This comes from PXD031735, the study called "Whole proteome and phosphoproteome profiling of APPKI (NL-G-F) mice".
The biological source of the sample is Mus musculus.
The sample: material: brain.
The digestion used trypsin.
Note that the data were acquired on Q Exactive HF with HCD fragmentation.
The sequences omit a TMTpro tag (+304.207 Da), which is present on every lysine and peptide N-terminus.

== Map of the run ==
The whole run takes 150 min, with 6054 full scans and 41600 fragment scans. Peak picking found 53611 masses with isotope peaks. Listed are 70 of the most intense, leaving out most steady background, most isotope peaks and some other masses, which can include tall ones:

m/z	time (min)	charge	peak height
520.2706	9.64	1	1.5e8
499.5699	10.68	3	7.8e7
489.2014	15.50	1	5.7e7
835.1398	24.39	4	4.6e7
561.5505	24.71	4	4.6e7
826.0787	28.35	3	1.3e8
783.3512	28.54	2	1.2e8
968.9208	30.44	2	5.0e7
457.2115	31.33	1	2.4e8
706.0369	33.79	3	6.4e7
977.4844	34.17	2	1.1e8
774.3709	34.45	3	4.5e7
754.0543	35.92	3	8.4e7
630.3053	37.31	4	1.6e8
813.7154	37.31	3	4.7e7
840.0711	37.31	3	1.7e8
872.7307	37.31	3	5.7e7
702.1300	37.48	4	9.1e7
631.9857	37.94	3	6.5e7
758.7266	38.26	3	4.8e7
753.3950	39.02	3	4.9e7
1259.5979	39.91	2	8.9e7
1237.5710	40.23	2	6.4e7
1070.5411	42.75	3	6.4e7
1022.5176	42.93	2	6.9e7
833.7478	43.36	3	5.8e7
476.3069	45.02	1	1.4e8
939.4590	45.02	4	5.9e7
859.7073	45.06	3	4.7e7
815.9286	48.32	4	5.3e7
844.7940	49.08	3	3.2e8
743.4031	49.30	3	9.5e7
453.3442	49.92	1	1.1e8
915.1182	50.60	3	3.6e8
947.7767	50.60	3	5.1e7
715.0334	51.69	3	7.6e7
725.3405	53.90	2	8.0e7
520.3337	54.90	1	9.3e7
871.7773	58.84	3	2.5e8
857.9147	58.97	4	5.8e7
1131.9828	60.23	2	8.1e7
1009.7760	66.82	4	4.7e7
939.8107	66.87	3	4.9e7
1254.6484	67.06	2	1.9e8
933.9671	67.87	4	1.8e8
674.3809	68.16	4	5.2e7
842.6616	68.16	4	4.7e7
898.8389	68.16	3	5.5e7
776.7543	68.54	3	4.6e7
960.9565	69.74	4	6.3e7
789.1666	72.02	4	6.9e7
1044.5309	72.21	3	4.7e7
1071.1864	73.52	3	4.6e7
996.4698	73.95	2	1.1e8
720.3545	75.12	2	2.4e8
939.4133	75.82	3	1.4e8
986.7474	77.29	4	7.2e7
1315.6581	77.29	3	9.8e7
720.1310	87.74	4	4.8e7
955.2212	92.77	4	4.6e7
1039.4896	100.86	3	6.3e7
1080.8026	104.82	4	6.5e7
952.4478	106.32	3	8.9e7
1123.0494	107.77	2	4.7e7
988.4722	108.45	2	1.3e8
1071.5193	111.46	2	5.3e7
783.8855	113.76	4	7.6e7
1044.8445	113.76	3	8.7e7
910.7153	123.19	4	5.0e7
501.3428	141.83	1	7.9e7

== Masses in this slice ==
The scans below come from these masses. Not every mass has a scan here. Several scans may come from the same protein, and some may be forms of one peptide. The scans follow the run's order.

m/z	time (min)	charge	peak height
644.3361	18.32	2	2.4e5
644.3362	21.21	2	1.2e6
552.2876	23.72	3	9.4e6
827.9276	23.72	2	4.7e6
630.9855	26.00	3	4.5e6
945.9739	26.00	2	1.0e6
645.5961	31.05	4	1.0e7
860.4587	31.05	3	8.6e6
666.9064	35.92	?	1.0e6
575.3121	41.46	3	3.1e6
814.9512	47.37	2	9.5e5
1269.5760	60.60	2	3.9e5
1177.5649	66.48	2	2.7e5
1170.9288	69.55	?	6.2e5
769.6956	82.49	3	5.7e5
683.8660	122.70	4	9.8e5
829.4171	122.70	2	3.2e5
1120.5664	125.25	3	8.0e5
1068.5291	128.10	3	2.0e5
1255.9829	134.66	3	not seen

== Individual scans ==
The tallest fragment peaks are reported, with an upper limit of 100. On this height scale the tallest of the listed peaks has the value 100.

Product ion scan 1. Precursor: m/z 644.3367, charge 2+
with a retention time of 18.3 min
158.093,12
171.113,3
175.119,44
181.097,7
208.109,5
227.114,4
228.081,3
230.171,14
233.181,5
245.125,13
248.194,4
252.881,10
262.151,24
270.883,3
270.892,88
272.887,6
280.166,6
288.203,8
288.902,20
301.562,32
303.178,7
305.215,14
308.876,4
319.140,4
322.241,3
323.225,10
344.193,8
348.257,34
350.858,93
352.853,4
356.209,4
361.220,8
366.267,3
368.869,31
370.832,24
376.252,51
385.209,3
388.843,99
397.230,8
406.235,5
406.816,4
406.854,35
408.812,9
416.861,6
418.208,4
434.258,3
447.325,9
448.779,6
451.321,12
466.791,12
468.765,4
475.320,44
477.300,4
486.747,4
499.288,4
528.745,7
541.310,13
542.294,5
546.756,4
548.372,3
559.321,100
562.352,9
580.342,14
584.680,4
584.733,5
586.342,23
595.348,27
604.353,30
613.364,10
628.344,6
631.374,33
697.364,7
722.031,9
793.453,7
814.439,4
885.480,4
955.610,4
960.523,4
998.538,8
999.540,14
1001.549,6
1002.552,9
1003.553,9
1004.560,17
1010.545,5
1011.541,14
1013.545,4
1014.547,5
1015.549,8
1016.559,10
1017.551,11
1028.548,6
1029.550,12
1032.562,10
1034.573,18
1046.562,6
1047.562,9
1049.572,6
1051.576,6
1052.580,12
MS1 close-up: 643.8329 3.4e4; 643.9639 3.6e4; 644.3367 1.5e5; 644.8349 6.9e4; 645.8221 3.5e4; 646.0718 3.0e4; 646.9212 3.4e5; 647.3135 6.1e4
Peaks accounted for: {"559.321": "y5", "376.252": "b1", "475.320": "b2", "175.119": "y1", "348.257": "a1", "631.374": "b4-H3PO4", "595.348": "precursor-H3PO4(2+)", "262.151": "y2", "305.215": "cleaved tag", "541.310": "y5-H2O", "245.125": "y2-NH3", "158.093": "y1-NH3", "447.325": "a2", "562.352": "b3", "344.193": "y3-NH3", "361.220": "y3", "628.344": "y6-H3PO4", "280.166": "y5(2+)", "542.294": "y5-NH3", "814.439": "y8-H3PO4", "385.209": "internal-PTVS"}
Likeliest peptide: AVSS[Phospho]PTVSR 0.99

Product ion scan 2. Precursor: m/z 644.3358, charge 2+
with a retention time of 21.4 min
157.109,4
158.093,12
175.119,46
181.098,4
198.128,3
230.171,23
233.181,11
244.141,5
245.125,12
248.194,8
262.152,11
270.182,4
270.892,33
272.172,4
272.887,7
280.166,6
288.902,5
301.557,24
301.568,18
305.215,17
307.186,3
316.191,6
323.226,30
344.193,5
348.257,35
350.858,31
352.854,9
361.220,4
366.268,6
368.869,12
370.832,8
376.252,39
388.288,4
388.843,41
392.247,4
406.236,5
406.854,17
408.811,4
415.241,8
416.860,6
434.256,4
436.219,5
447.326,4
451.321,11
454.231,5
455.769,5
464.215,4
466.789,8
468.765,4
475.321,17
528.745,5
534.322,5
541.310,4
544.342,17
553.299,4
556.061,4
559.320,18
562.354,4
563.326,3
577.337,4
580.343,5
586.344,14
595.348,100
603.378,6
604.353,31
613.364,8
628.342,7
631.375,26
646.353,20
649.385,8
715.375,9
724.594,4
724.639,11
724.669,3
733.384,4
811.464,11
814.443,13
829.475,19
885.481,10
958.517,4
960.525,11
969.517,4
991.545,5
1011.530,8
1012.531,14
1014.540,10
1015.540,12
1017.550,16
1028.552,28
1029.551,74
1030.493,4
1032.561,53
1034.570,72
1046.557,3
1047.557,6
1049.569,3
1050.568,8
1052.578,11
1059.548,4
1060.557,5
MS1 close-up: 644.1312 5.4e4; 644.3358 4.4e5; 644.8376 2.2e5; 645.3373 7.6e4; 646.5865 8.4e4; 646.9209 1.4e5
The same precursor as scan 1, but 3 min later. A modification may sit on another residue here, which would move the fragments between the two sites. Recurring here: that scan's b1, b2, y1, y2, y3, y5 and y5(2+).
Peaks accounted for: {"595.348": "precursor-H3PO4(2+)", "175.119": "y1", "376.252": "b1", "348.257": "a1", "631.375": "b4-H3PO4", "646.353": "y6", "829.475": "b6-H3PO4", "559.320": "y5", "475.321": "b2", "544.342": "b3-H3PO4", "305.215": "cleaved tag", "814.443": "y8-H3PO4", "245.125": "y2-NH3", "158.093": "y1-NH3", "262.152": "y2", "715.375": "y7-H3PO4", "628.342": "y6-H2O", "280.166": "y5(2+)", "344.193": "y3-NH3", "244.141": "y2-H2O", "541.310": "y5-H2O", "447.326": "a2", "157.109": "y1-H2O", "361.220": "y3"}
Likeliest peptide: AVS[Phospho]SPTVSR 0.50; AVSS[Phospho]PTVSR 0.45
Too few site-determining ions to place the modification firmly.

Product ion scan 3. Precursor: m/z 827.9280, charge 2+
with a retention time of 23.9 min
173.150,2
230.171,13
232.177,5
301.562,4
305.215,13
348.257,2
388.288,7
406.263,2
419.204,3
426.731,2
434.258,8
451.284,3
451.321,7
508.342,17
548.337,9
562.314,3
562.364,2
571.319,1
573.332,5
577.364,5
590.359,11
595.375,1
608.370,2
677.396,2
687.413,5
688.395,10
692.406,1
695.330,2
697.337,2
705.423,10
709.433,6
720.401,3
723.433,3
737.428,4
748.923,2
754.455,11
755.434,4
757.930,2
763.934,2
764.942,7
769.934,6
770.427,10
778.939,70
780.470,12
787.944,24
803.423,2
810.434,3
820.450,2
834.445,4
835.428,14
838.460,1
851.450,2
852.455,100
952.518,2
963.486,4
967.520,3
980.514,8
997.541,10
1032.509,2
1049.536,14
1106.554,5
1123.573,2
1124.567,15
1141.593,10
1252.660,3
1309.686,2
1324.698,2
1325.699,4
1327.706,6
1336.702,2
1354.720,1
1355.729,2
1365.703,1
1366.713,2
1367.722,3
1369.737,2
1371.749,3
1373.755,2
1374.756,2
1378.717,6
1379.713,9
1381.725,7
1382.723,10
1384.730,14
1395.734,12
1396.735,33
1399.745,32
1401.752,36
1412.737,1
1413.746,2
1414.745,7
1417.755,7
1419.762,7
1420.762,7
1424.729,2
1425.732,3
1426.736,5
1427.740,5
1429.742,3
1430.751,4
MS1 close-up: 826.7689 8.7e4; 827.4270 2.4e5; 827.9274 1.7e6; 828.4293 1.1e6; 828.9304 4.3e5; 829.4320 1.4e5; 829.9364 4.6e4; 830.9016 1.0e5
Peaks accounted for: {"852.455": "b4", "778.939": "precursor-H3PO4(2+)", "508.342": "y2", "1049.536": "b6-H3PO4", "835.428": "b4-NH3", "305.215": "cleaved tag", "590.359": "b2", "705.423": "y4-H3PO4", "434.258": "b1", "980.514": "b5", "451.321": "y1", "709.433": "a3", "577.364": "y3-H3PO4", "573.332": "b2-NH3", "1106.554": "b7-H3PO4", "737.428": "b3", "963.486": "b5-NH3", "834.445": "b4-H2O", "562.314": "y7-H3PO4(2+)", "419.204": "internal-RFD", "720.401": "b3-NH3", "967.520": "y6-H3PO4", "426.731": "b4(2+)", "952.518": "a5", "562.364": "a2", "406.263": "a1", "820.450": "y5-H3PO4"}
Likeliest peptide: ERFDQS[Phospho]GK 0.99

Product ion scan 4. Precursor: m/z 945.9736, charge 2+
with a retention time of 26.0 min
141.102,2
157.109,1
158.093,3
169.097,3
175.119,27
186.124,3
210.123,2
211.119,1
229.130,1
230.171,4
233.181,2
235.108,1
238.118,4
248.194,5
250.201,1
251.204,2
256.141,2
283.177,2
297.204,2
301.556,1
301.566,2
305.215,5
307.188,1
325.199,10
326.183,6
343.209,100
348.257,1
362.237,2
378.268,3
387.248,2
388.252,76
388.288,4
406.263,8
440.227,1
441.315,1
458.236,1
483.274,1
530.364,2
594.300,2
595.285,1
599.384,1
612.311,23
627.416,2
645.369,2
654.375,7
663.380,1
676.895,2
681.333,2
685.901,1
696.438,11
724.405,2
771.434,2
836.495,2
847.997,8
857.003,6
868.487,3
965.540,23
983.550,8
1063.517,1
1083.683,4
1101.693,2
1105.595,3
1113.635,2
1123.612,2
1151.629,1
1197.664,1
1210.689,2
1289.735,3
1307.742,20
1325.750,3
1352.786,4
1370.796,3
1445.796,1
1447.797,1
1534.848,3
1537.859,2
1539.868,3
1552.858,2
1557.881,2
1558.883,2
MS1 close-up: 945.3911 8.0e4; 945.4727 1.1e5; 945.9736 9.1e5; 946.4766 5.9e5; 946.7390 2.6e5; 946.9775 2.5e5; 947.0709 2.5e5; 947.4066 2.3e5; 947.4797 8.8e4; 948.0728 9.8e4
Peaks accounted for: {"343.209": "y3", "175.119": "y1", "612.311": "y6", "1307.742": "y10-H3PO4", "325.199": "y3-H2O", "654.375": "y10-H3PO4(2+)", "326.183": "y3-NH3", "305.215": "cleaved tag", "158.093": "y1-NH3", "169.097": "internal-PA", "681.333": "y7-H3PO4", "627.416": "internal-PPK", "530.364": "internal-PK", "141.102": "internal-PA-CO", "1113.635": "y8-H3PO4", "594.300": "y6-H2O", "1210.689": "y9-H3PO4", "157.109": "y1-H2O", "458.236": "y4", "229.130": "y2-NH3", "440.227": "y4-H2O", "595.285": "y6-NH3"}
Likeliest peptide: T[Phospho]PPKS[Phospho]PGDPAR 0.99

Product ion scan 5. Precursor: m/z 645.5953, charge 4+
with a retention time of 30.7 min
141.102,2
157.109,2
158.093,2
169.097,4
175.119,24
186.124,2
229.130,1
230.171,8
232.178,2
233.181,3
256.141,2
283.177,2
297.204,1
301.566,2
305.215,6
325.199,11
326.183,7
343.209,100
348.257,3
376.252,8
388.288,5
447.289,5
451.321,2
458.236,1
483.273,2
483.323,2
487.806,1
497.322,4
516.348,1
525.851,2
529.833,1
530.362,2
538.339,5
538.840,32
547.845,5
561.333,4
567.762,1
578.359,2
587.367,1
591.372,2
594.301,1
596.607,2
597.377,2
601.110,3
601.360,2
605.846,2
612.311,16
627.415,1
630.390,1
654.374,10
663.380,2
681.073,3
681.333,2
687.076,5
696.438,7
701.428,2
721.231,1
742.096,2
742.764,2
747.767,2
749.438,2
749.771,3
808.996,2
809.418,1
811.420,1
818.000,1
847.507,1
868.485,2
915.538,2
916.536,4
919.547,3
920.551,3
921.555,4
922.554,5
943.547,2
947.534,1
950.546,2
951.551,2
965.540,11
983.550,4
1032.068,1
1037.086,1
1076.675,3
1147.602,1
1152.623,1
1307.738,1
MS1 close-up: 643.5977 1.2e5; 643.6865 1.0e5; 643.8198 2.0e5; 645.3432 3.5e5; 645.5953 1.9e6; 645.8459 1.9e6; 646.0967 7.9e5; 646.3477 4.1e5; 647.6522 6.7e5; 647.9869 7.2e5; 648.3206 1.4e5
Compared with scan 4, this peptide measures about 688.42 Da heavier. The peaks in common include scan 4's y1, y3, y4 and y6.
Peaks accounted for: {"343.209": "y3", "538.840": "b5-H3PO4(2+)", "175.119": "y1", "612.311": "y6", "325.199": "y3-H2O", "654.374": "y10-H3PO4(2+)", "376.252": "b1", "326.183": "y3-NH3", "305.215": "cleaved tag", "447.289": "b2", "561.333": "b3", "497.322": "b4(2+)", "169.097": "internal-PA", "1076.675": "b5-H3PO4", "348.257": "a1", "530.362": "internal-PK", "158.093": "y1-NH3", "681.333": "y7-H3PO4", "141.102": "internal-PA-CO", "605.846": "y9-H3PO4(2+)", "157.109": "y1-H2O", "458.236": "y4", "1307.738": "y10-H3PO4", "229.130": "y2-NH3", "594.301": "y6-H2O", "627.415": "internal-PPK", "587.367": "b6-H3PO4(2+)"}
Likeliest peptide: AANKT[Phospho]PPKS[Phospho]PGDPAR 0.99

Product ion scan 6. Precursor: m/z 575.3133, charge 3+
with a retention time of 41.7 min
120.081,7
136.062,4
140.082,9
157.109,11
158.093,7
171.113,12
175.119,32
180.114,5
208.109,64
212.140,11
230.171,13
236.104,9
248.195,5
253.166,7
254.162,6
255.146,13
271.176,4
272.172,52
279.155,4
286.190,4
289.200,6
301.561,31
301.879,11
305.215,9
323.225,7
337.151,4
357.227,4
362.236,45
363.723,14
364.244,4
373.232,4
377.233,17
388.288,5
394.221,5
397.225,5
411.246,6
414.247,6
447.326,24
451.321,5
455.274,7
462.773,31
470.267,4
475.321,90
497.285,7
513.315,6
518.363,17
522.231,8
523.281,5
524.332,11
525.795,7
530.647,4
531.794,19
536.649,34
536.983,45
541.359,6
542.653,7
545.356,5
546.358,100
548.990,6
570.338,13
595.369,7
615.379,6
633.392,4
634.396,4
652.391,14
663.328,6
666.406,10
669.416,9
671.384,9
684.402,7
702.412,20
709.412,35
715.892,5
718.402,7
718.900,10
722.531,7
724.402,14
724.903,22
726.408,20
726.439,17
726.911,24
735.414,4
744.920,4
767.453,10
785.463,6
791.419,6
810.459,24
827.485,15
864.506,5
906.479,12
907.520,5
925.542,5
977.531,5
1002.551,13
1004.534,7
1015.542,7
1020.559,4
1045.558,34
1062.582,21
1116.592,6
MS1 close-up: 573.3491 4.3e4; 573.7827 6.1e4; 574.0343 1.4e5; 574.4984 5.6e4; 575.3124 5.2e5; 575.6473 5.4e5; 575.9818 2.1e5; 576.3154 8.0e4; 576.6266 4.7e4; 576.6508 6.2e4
Peaks accounted for: {"546.358": "b3", "475.321": "b2", "272.172": "y2", "362.236": "b1", "709.412": "y7-NH3", "175.119": "y1", "462.773": "y9(2+)", "447.326": "a2", "810.459": "y8-NH3", "702.412": "b5-H3PO4", "726.439": "y7", "518.363": "a3", "827.485": "y8", "363.723": "y7(2+)", "652.391": "y6-NH3", "255.146": "y2-NH3", "524.332": "y4-NH3", "157.109": "y1-H2O", "669.416": "y6", "305.215": "cleaved tag", "595.369": "y5-NH3", "158.093": "y1-NH3", "542.653": "precursor-H3PO4(3+)", "497.285": "y10-H3PO4(2+)", "411.246": "y3-NH3", "414.247": "y8(2+)", "254.162": "y2-H2O", "541.359": "y4", "615.379": "b4-H2O", "907.520": "y9-NH3", "633.392": "b4"}
Likeliest peptide: GLASS[Phospho]PTGGALRPR 0.98

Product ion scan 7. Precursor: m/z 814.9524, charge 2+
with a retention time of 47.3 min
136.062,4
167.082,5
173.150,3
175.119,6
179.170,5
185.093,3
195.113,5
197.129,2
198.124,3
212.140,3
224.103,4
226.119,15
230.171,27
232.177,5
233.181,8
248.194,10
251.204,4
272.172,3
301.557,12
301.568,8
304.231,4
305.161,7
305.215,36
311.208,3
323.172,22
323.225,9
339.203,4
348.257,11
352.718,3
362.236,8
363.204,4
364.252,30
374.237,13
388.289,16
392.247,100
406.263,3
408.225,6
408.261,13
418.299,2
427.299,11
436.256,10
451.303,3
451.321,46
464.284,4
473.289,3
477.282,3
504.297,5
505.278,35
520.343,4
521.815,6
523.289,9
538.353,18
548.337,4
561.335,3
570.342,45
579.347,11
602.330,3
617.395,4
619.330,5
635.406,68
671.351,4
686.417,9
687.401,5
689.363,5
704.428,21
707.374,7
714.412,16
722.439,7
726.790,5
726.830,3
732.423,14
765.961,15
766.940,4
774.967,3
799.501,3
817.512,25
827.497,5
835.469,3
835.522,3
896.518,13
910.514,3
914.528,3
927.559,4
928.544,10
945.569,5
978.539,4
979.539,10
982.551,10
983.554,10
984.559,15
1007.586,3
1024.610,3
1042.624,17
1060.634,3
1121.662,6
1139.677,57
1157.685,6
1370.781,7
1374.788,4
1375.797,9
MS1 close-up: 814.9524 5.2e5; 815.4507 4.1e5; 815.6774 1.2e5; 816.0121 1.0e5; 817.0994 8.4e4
Peaks accounted for: {"392.247": "b1", "635.406": "y3", "1139.677": "y8-H3PO4", "451.321": "y1", "570.342": "y8-H3PO4(2+)", "305.215": "cleaved tag", "364.252": "a1", "817.512": "y5-H3PO4", "323.172": "internal-PPQ", "704.428": "y4-H3PO4", "538.353": "y2", "1042.624": "y7-H3PO4", "714.412": "b4", "765.961": "precursor-H3PO4(2+)", "226.119": "internal-PQ", "896.518": "b6-H3PO4", "436.256": "internal-PPQI", "686.417": "a4", "521.815": "y7-H3PO4(2+)", "827.497": "b5", "945.569": "y6-H3PO4", "167.082": "internal-PS-H2O", "195.113": "internal-PP", "619.330": "y8(2+)", "520.343": "y2-H2O", "617.395": "y3-H2O", "339.203": "internal-PQI", "799.501": "a5", "198.124": "internal-PQ-CO", "185.093": "internal-PS", "352.718": "y4-H3PO4(2+)", "473.289": "y6-H3PO4(2+)"}
Likeliest peptide: SPPQIS[Phospho]PSK 0.99

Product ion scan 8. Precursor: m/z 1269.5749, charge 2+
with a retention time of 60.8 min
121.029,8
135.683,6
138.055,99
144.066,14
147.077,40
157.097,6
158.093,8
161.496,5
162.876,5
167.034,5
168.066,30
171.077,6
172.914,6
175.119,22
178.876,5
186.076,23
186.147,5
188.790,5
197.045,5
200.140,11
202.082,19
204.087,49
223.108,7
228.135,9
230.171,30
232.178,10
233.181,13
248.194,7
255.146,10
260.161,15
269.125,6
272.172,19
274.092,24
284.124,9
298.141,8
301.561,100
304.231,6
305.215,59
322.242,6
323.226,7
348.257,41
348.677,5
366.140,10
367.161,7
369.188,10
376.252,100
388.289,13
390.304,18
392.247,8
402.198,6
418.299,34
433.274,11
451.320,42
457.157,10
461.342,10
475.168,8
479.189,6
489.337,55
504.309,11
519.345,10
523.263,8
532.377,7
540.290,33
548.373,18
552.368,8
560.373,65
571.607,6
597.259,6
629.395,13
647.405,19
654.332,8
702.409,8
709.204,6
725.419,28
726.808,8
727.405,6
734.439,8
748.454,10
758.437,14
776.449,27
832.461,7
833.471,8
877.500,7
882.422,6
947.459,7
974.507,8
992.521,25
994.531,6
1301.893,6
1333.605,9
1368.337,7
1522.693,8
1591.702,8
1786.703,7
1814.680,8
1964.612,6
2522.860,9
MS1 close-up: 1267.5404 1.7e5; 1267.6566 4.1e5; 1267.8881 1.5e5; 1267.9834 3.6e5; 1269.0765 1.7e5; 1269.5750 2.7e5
Peaks accounted for: {"305.215": "cleaved tag", "418.299": "b1", "540.290": "y5", "175.119": "y1", "272.172": "y2", "390.304": "a1", "519.345": "b2", "255.146": "y2-NH3", "369.188": "y3-NH3", "523.263": "y5-NH3", "734.439": "b4", "158.093": "y1-NH3", "654.332": "y6", "882.422": "y8"}
Likeliest peptide: LTSQDSY[Phospho]NNFTNNNPGNPR selected as M+1 0.40; LTSQDS[Phospho]YNNFTNNNPGNPR selected as M+1 0.30; LTS[Phospho]QDSYNNFTNNNPGNPR selected as M+1 0.05; none of these 0.25
Too few site-determining ions to place the modification firmly.

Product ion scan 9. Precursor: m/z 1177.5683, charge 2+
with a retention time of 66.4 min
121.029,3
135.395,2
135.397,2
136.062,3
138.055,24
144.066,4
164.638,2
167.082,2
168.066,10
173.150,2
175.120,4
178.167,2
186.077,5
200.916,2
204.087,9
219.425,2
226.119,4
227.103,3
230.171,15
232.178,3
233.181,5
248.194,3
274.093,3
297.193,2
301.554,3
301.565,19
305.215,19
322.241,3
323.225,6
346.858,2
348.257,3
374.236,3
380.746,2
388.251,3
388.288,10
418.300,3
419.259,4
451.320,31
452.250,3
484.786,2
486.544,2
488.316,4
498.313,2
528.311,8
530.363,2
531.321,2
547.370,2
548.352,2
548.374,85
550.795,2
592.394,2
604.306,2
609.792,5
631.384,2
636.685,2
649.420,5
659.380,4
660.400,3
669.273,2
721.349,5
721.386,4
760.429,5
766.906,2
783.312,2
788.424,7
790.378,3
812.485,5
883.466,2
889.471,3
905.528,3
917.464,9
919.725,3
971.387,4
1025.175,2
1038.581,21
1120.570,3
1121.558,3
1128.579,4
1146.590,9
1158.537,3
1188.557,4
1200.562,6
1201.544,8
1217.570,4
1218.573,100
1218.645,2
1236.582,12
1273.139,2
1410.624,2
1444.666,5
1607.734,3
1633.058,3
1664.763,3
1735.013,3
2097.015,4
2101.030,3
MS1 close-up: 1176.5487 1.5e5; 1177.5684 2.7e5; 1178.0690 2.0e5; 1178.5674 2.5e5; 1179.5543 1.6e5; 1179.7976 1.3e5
Peaks accounted for: {"1218.573": "b7-H3PO4", "548.374": "y2", "451.320": "y1", "1038.581": "y6", "305.215": "cleaved tag", "917.464": "b5-H3PO4", "788.424": "b4-H3PO4", "812.485": "y4", "649.420": "y3", "609.792": "b7-H3PO4(2+)", "1444.666": "b9-H3PO4", "1128.579": "precursor-H3PO4(2+)", "659.380": "b3-H3PO4", "1607.734": "b10-H3PO4", "790.378": "y10-H2O(2+)", "227.103": "internal-PE", "530.363": "y2-H2O"}
Likeliest peptide: S[Phospho]REEEWDPEYTPK 0.99

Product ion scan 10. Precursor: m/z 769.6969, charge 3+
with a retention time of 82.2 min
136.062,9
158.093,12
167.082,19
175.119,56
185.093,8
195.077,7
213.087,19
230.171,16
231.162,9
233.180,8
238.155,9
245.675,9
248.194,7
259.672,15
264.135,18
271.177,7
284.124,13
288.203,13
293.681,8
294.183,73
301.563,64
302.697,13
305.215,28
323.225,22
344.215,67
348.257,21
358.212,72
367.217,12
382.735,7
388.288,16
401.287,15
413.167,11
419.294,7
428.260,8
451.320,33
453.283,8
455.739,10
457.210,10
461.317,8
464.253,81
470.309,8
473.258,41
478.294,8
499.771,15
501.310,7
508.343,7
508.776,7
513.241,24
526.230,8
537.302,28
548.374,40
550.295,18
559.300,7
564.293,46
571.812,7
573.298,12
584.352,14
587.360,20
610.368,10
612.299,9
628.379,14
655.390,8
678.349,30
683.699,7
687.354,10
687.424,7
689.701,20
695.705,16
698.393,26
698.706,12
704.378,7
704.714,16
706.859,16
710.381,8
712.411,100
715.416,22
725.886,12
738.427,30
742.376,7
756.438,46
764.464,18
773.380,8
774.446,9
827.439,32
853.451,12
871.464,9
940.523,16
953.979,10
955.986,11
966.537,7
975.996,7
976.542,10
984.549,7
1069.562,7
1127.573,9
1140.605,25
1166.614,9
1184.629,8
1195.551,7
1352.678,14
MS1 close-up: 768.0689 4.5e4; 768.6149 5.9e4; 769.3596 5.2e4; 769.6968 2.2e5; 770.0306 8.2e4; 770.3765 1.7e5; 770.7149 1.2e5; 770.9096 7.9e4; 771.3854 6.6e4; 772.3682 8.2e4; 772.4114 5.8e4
Peaks accounted for: {"464.253": "b6-H3PO4(2+)", "294.183": "b3-H3PO4(2+)", "358.212": "b4-H3PO4(2+)", "175.119": "y1", "756.438": "y8-H3PO4", "564.293": "b8-H3PO4(2+)", "678.349": "b10-H3PO4(2+)", "305.215": "cleaved tag", "513.241": "b6(2+)", "715.416": "b4-H3PO4", "587.360": "b3-H3PO4", "706.859": "b11-H3PO4(2+)", "259.672": "b2(2+)", "499.771": "b7-H3PO4(2+)", "401.287": "y3", "628.379": "y6-H3PO4", "288.203": "y2", "284.124": "internal-PDA", "158.093": "y1-NH3", "413.167": "internal-PDAE", "231.162": "b1(2+)", "871.464": "y9-H3PO4", "1127.573": "b8-H3PO4", "1184.629": "y12-H3PO4", "470.309": "y4-H3PO4", "461.317": "b1", "984.549": "y10-H3PO4", "742.376": "b12-H3PO4(2+)", "501.310": "b2-NH3", "271.177": "y2-NH3"}
Likeliest peptide: RGS[Phospho]QPDAELDGAGTS[Phospho]LLR 0.90; RGS[Phospho]QPDAELDGAGT[Phospho]SLLR 0.05
Too few site-determining ions to place the modification firmly.

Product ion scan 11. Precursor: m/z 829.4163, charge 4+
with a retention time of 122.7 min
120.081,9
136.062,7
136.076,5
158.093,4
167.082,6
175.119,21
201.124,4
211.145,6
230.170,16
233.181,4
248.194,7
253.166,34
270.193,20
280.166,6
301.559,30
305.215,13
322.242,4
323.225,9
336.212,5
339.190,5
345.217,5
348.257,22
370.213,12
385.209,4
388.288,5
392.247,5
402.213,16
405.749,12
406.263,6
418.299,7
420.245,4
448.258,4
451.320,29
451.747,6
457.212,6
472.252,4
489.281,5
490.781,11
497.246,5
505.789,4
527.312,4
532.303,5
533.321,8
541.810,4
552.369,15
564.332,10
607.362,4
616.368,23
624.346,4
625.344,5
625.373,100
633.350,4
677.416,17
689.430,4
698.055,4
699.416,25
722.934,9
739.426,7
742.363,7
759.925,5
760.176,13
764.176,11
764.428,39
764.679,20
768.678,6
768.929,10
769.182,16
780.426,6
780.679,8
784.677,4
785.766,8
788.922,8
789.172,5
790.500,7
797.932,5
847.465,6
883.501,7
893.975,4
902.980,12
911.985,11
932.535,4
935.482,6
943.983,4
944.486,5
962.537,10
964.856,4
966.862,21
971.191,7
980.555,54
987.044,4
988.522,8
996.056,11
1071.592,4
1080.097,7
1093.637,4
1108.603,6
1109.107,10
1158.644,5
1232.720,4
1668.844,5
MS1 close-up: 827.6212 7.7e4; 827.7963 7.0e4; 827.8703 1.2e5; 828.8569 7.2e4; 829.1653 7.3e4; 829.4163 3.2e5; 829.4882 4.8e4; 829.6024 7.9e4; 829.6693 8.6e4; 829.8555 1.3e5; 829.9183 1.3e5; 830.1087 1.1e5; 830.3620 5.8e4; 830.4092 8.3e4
Peaks accounted for: {"625.373": "y11(2+)", "980.555": "y9", "699.416": "y6", "616.368": "y11-H2O(2+)", "175.119": "y1", "305.215": "cleaved tag", "490.781": "y9(2+)", "996.056": "y18(2+)", "1109.107": "y21(2+) 13C", "962.537": "y9-H2O", "739.426": "y13(2+)", "1080.097": "y20(2+)", "883.501": "y8", "1108.603": "y21(2+)", "847.465": "y15(2+)", "489.281": "y4", "339.190": "b3-H3PO4(2+)", "987.044": "y18-H2O(2+)", "1232.720": "y11-NH3", "1071.592": "y20-NH3(2+)", "385.209": "internal-PSLS", "472.252": "y4-NH3", "158.093": "y1-NH3"}
Likeliest peptide: M[Oxidation]S[Phospho]RGS[Phospho]VGPAPSLSELDLRPPSPINLSR selected as M+1 0.80; M[Oxidation]S[Phospho]RGSVGPAPS[Phospho]LSELDLRPPSPINLSR selected as M+1 0.05; none of these 0.15
Too few site-determining ions to place the modification firmly.

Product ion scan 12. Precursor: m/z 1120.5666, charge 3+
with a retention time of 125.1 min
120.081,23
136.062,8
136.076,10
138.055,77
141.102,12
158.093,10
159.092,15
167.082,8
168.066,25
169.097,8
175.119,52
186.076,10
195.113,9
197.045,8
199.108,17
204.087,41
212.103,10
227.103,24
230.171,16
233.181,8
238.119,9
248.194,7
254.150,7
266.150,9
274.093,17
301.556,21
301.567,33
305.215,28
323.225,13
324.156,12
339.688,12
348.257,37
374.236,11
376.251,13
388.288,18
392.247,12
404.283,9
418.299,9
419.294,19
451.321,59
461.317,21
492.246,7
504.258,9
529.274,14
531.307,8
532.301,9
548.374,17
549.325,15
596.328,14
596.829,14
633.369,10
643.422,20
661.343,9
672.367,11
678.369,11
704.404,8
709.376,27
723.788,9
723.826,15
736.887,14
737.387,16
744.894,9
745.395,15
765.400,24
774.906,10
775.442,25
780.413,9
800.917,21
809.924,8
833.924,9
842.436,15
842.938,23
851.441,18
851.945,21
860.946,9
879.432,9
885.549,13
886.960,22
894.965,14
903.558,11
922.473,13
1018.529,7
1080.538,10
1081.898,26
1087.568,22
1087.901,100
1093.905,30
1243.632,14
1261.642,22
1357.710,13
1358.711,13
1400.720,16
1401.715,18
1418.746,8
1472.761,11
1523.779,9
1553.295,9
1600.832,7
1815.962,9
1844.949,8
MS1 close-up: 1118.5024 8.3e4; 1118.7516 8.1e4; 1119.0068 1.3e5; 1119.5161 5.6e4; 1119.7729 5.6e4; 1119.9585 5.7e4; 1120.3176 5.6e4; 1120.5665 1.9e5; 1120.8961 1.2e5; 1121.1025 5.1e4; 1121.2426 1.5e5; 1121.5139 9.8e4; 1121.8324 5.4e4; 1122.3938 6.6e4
Peaks accounted for: {"1087.901": "precursor-H3PO4(3+) 13C", "175.119": "y1", "305.215": "cleaved tag", "709.376": "y12(2+)", "765.400": "b12-H3PO4(2+)", "120.081": "imm(F)", "1087.568": "precursor-H3PO4(3+)", "886.960": "b15-H3PO4(2+)", "800.917": "b13-H3PO4(2+)", "461.317": "b1", "851.945": "b14-H3PO4(2+) 13C", "643.422": "b3-H2O", "851.441": "b14-H3PO4(2+)", "1401.715": "y12-NH3 13C", "1400.720": "y12-NH3", "737.387": "b11-H3PO4(2+) 13C", "745.395": "y13(2+) 13C", "549.325": "y4", "736.887": "b11-H3PO4(2+)", "596.829": "y10(2+) 13C", "596.328": "y10(2+)", "894.965": "y17(2+)", "885.549": "b5-H2O", "922.473": "b16-H3PO4(2+)", "339.688": "y5(2+)", "903.558": "b5", "672.367": "b10-H3PO4(2+)", "1472.761": "b11-H3PO4", "678.369": "y5", "1080.538": "y21(2+)", "158.093": "y1-NH3", "780.413": "y14(2+)", "744.894": "y13(2+)", "504.258": "internal-EAFR", "532.301": "y4-NH3", "661.343": "y5-NH3", "1600.832": "b13-H3PO4"}
Likeliest peptide: RLSLES[Phospho]EGANEGATAAPELSALEEAFRR selected as M+1 0.70; RLS[Phospho]LESEGANEGATAAPELSALEEAFRR selected as M+1 0.30
Too few site-determining ions to place the modification firmly.

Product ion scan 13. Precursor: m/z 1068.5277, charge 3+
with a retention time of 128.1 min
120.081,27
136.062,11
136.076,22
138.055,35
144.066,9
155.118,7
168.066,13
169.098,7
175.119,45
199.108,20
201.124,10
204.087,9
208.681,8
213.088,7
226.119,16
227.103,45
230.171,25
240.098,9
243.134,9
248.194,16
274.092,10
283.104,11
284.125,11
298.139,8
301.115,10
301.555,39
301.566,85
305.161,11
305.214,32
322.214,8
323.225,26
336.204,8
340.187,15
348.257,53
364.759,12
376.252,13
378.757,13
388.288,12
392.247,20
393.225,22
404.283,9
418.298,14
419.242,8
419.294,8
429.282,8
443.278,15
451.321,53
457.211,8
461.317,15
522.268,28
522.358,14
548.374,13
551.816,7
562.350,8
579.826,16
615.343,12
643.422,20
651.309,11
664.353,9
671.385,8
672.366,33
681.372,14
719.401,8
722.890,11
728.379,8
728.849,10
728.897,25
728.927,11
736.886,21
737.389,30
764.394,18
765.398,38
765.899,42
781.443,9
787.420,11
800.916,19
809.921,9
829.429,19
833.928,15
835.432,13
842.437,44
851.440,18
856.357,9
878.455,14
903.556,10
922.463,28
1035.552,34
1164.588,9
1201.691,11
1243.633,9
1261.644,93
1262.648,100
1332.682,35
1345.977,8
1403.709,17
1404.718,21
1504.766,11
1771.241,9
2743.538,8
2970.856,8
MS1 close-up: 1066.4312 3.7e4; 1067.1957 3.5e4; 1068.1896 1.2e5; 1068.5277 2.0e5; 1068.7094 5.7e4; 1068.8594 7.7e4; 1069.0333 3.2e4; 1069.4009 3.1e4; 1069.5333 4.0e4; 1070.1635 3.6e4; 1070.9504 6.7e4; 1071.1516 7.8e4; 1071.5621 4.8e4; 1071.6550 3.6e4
Peaks accounted for: {"1262.648": "y11 13C", "1261.644": "y11", "175.119": "y1", "765.899": "b12-H3PO4(2+) 13C", "765.398": "b12-H3PO4(2+)", "1332.682": "y12", "1035.552": "y9", "672.366": "b10-H3PO4(2+)", "305.214": "cleaved tag", "737.389": "b11-H3PO4(2+) 13C", "922.463": "y8", "522.268": "y4", "120.081": "imm(F)", "393.225": "y3", "1404.718": "y13 13C", "736.886": "b11-H3PO4(2+)", "643.422": "b3-H3PO4", "800.916": "b13-H3PO4(2+)", "764.394": "y6", "851.440": "b14-H3PO4(2+)", "1403.709": "y13", "579.826": "b8-H3PO4(2+)", "340.187": "internal-PEL", "443.278": "b5-H3PO4(2+)", "461.317": "b1", "378.757": "b4-H3PO4(2+)", "835.432": "y7", "615.343": "b9-H3PO4(2+)", "305.161": "y2-NH3", "651.309": "y5", "1504.766": "y14", "283.104": "internal-NEG-H2O", "301.115": "internal-NEG", "1243.633": "y11-H2O", "1164.588": "y10", "298.139": "internal-APE", "322.214": "b3-H3PO4(2+)"}
Likeliest peptide: RLS[Phospho]LESEGANEGATAAPELSALEEAFR selected as M+1 0.98

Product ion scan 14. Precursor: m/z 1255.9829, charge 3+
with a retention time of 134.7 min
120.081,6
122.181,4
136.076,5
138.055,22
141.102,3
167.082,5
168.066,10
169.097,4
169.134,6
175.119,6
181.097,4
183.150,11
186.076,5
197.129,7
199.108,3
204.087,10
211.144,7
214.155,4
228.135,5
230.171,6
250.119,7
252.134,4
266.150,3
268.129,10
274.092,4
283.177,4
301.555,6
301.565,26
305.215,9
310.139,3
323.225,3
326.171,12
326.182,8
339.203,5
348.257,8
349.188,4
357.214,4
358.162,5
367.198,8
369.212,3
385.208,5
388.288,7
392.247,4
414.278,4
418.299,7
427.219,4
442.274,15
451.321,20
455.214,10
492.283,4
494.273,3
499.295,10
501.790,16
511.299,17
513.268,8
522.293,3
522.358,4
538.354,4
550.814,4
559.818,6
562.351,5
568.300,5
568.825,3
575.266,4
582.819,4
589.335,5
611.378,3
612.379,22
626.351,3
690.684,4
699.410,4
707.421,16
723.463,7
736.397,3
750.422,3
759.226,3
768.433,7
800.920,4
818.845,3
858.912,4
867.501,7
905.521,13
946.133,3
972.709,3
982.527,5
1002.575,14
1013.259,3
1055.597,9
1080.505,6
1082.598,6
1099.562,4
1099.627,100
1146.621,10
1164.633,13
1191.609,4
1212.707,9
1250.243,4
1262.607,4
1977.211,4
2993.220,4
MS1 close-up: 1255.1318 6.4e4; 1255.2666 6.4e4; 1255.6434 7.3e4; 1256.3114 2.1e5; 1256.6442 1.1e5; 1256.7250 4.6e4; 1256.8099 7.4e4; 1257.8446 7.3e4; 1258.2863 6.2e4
Peaks accounted for: {"1099.627": "y11", "612.379": "b3", "511.299": "y5", "501.790": "y10(2+)", "707.421": "y7", "442.274": "b1", "1002.575": "y10", "905.521": "y9", "326.171": "internal-PLD", "499.295": "b2", "455.214": "internal-PLDE", "305.215": "cleaved tag", "1212.707": "y12", "513.268": "internal-PSTVQ", "326.182": "y3-NH3", "768.433": "b5-H3PO4", "867.501": "b6-H3PO4", "175.119": "y1", "1082.598": "y11-NH3", "1080.505": "b7", "358.162": "internal-LDE", "568.300": "internal-PLDEL", "982.527": "b7-H3PO4", "589.335": "internal-PPPTPV", "385.208": "internal-PSTV", "699.410": "b4", "575.266": "b8-H3PO4(2+)", "492.283": "internal-PPTPV", "1262.607": "b9-H3PO4", "858.912": "b13-H3PO4(2+)", "414.278": "a1", "427.219": "internal-ELPS", "494.273": "y5-NH3", "266.150": "internal-PAP", "626.351": "internal-PSTVQL"}
Likeliest peptide: HGLSS[Phospho]VDS[Phospho]LPLDELPSTVQLLPPPTPVPAPAR selected as M+1 0.95

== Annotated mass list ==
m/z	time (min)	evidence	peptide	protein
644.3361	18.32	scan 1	AVSS[Phospho]PTVSR	Tppp
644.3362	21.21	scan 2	AVS[Phospho]SPTVSR (site uncertain)	Tppp
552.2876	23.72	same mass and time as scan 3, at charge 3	ERFDQS[Phospho]GK	Tppp
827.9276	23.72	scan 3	ERFDQS[Phospho]GK	Tppp
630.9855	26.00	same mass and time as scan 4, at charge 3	T[Phospho]PPKS[Phospho]PGDPAR	Tppp
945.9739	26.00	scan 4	T[Phospho]PPKS[Phospho]PGDPAR	Tppp
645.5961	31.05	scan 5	AANKT[Phospho]PPKS[Phospho]PGDPAR	Tppp
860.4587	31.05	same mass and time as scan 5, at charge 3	AANKT[Phospho]PPKS[Phospho]PGDPAR	Tppp
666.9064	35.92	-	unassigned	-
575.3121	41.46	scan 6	GLASS[Phospho]PTGGALRPR	Prrt3
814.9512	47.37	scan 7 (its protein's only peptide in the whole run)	SPPQIS[Phospho]PSK	Bcas3 (rests on one peptide)
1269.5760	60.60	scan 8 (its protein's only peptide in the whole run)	LTSQDSY[Phospho]NNFTNNNPGNPR selected as M+1 (only a guess)	Bcas3, if the peptide is right (rests on one peptide)
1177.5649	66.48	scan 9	S[Phospho]REEEWDPEYTPK	Thrap3
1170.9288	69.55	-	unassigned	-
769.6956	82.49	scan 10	RGS[Phospho]QPDAELDGAGTS[Phospho]LLR (site uncertain)	Prrt3
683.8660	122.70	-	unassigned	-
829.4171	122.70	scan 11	M[Oxidation]S[Phospho]RGS[Phospho]VGPAPSLSELDLRPPSPINLSR selected as M+1 (site uncertain)	Prrt3
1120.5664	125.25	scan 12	RLSLES[Phospho]EGANEGATAAPELSALEEAFRR selected as M+1 (site uncertain)	Tppp
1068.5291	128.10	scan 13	RLS[Phospho]LESEGANEGATAAPELSALEEAFR selected as M+1	Tppp
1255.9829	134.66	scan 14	HGLSS[Phospho]VDS[Phospho]LPLDELPSTVQLLPPPTPVPAPAR selected as M+1	Prrt3

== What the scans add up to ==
- Scans 1, 2, 3, 4, 5, 12 and 13: 6 peptides of Tubulin polymerization-promoting protein (Tppp, Q7TQD2). These scans cover residues 11-25, 29-56, 156-164 and 177-184 of its 218 residues.
- Scans 6, 10, 11 and 14: 4 peptides of Proline-rich transmembrane protein 3 (Prrt3, Q6PE13). These scans cover residues 779-805, 829-860 and 913-944 of its 971 residues.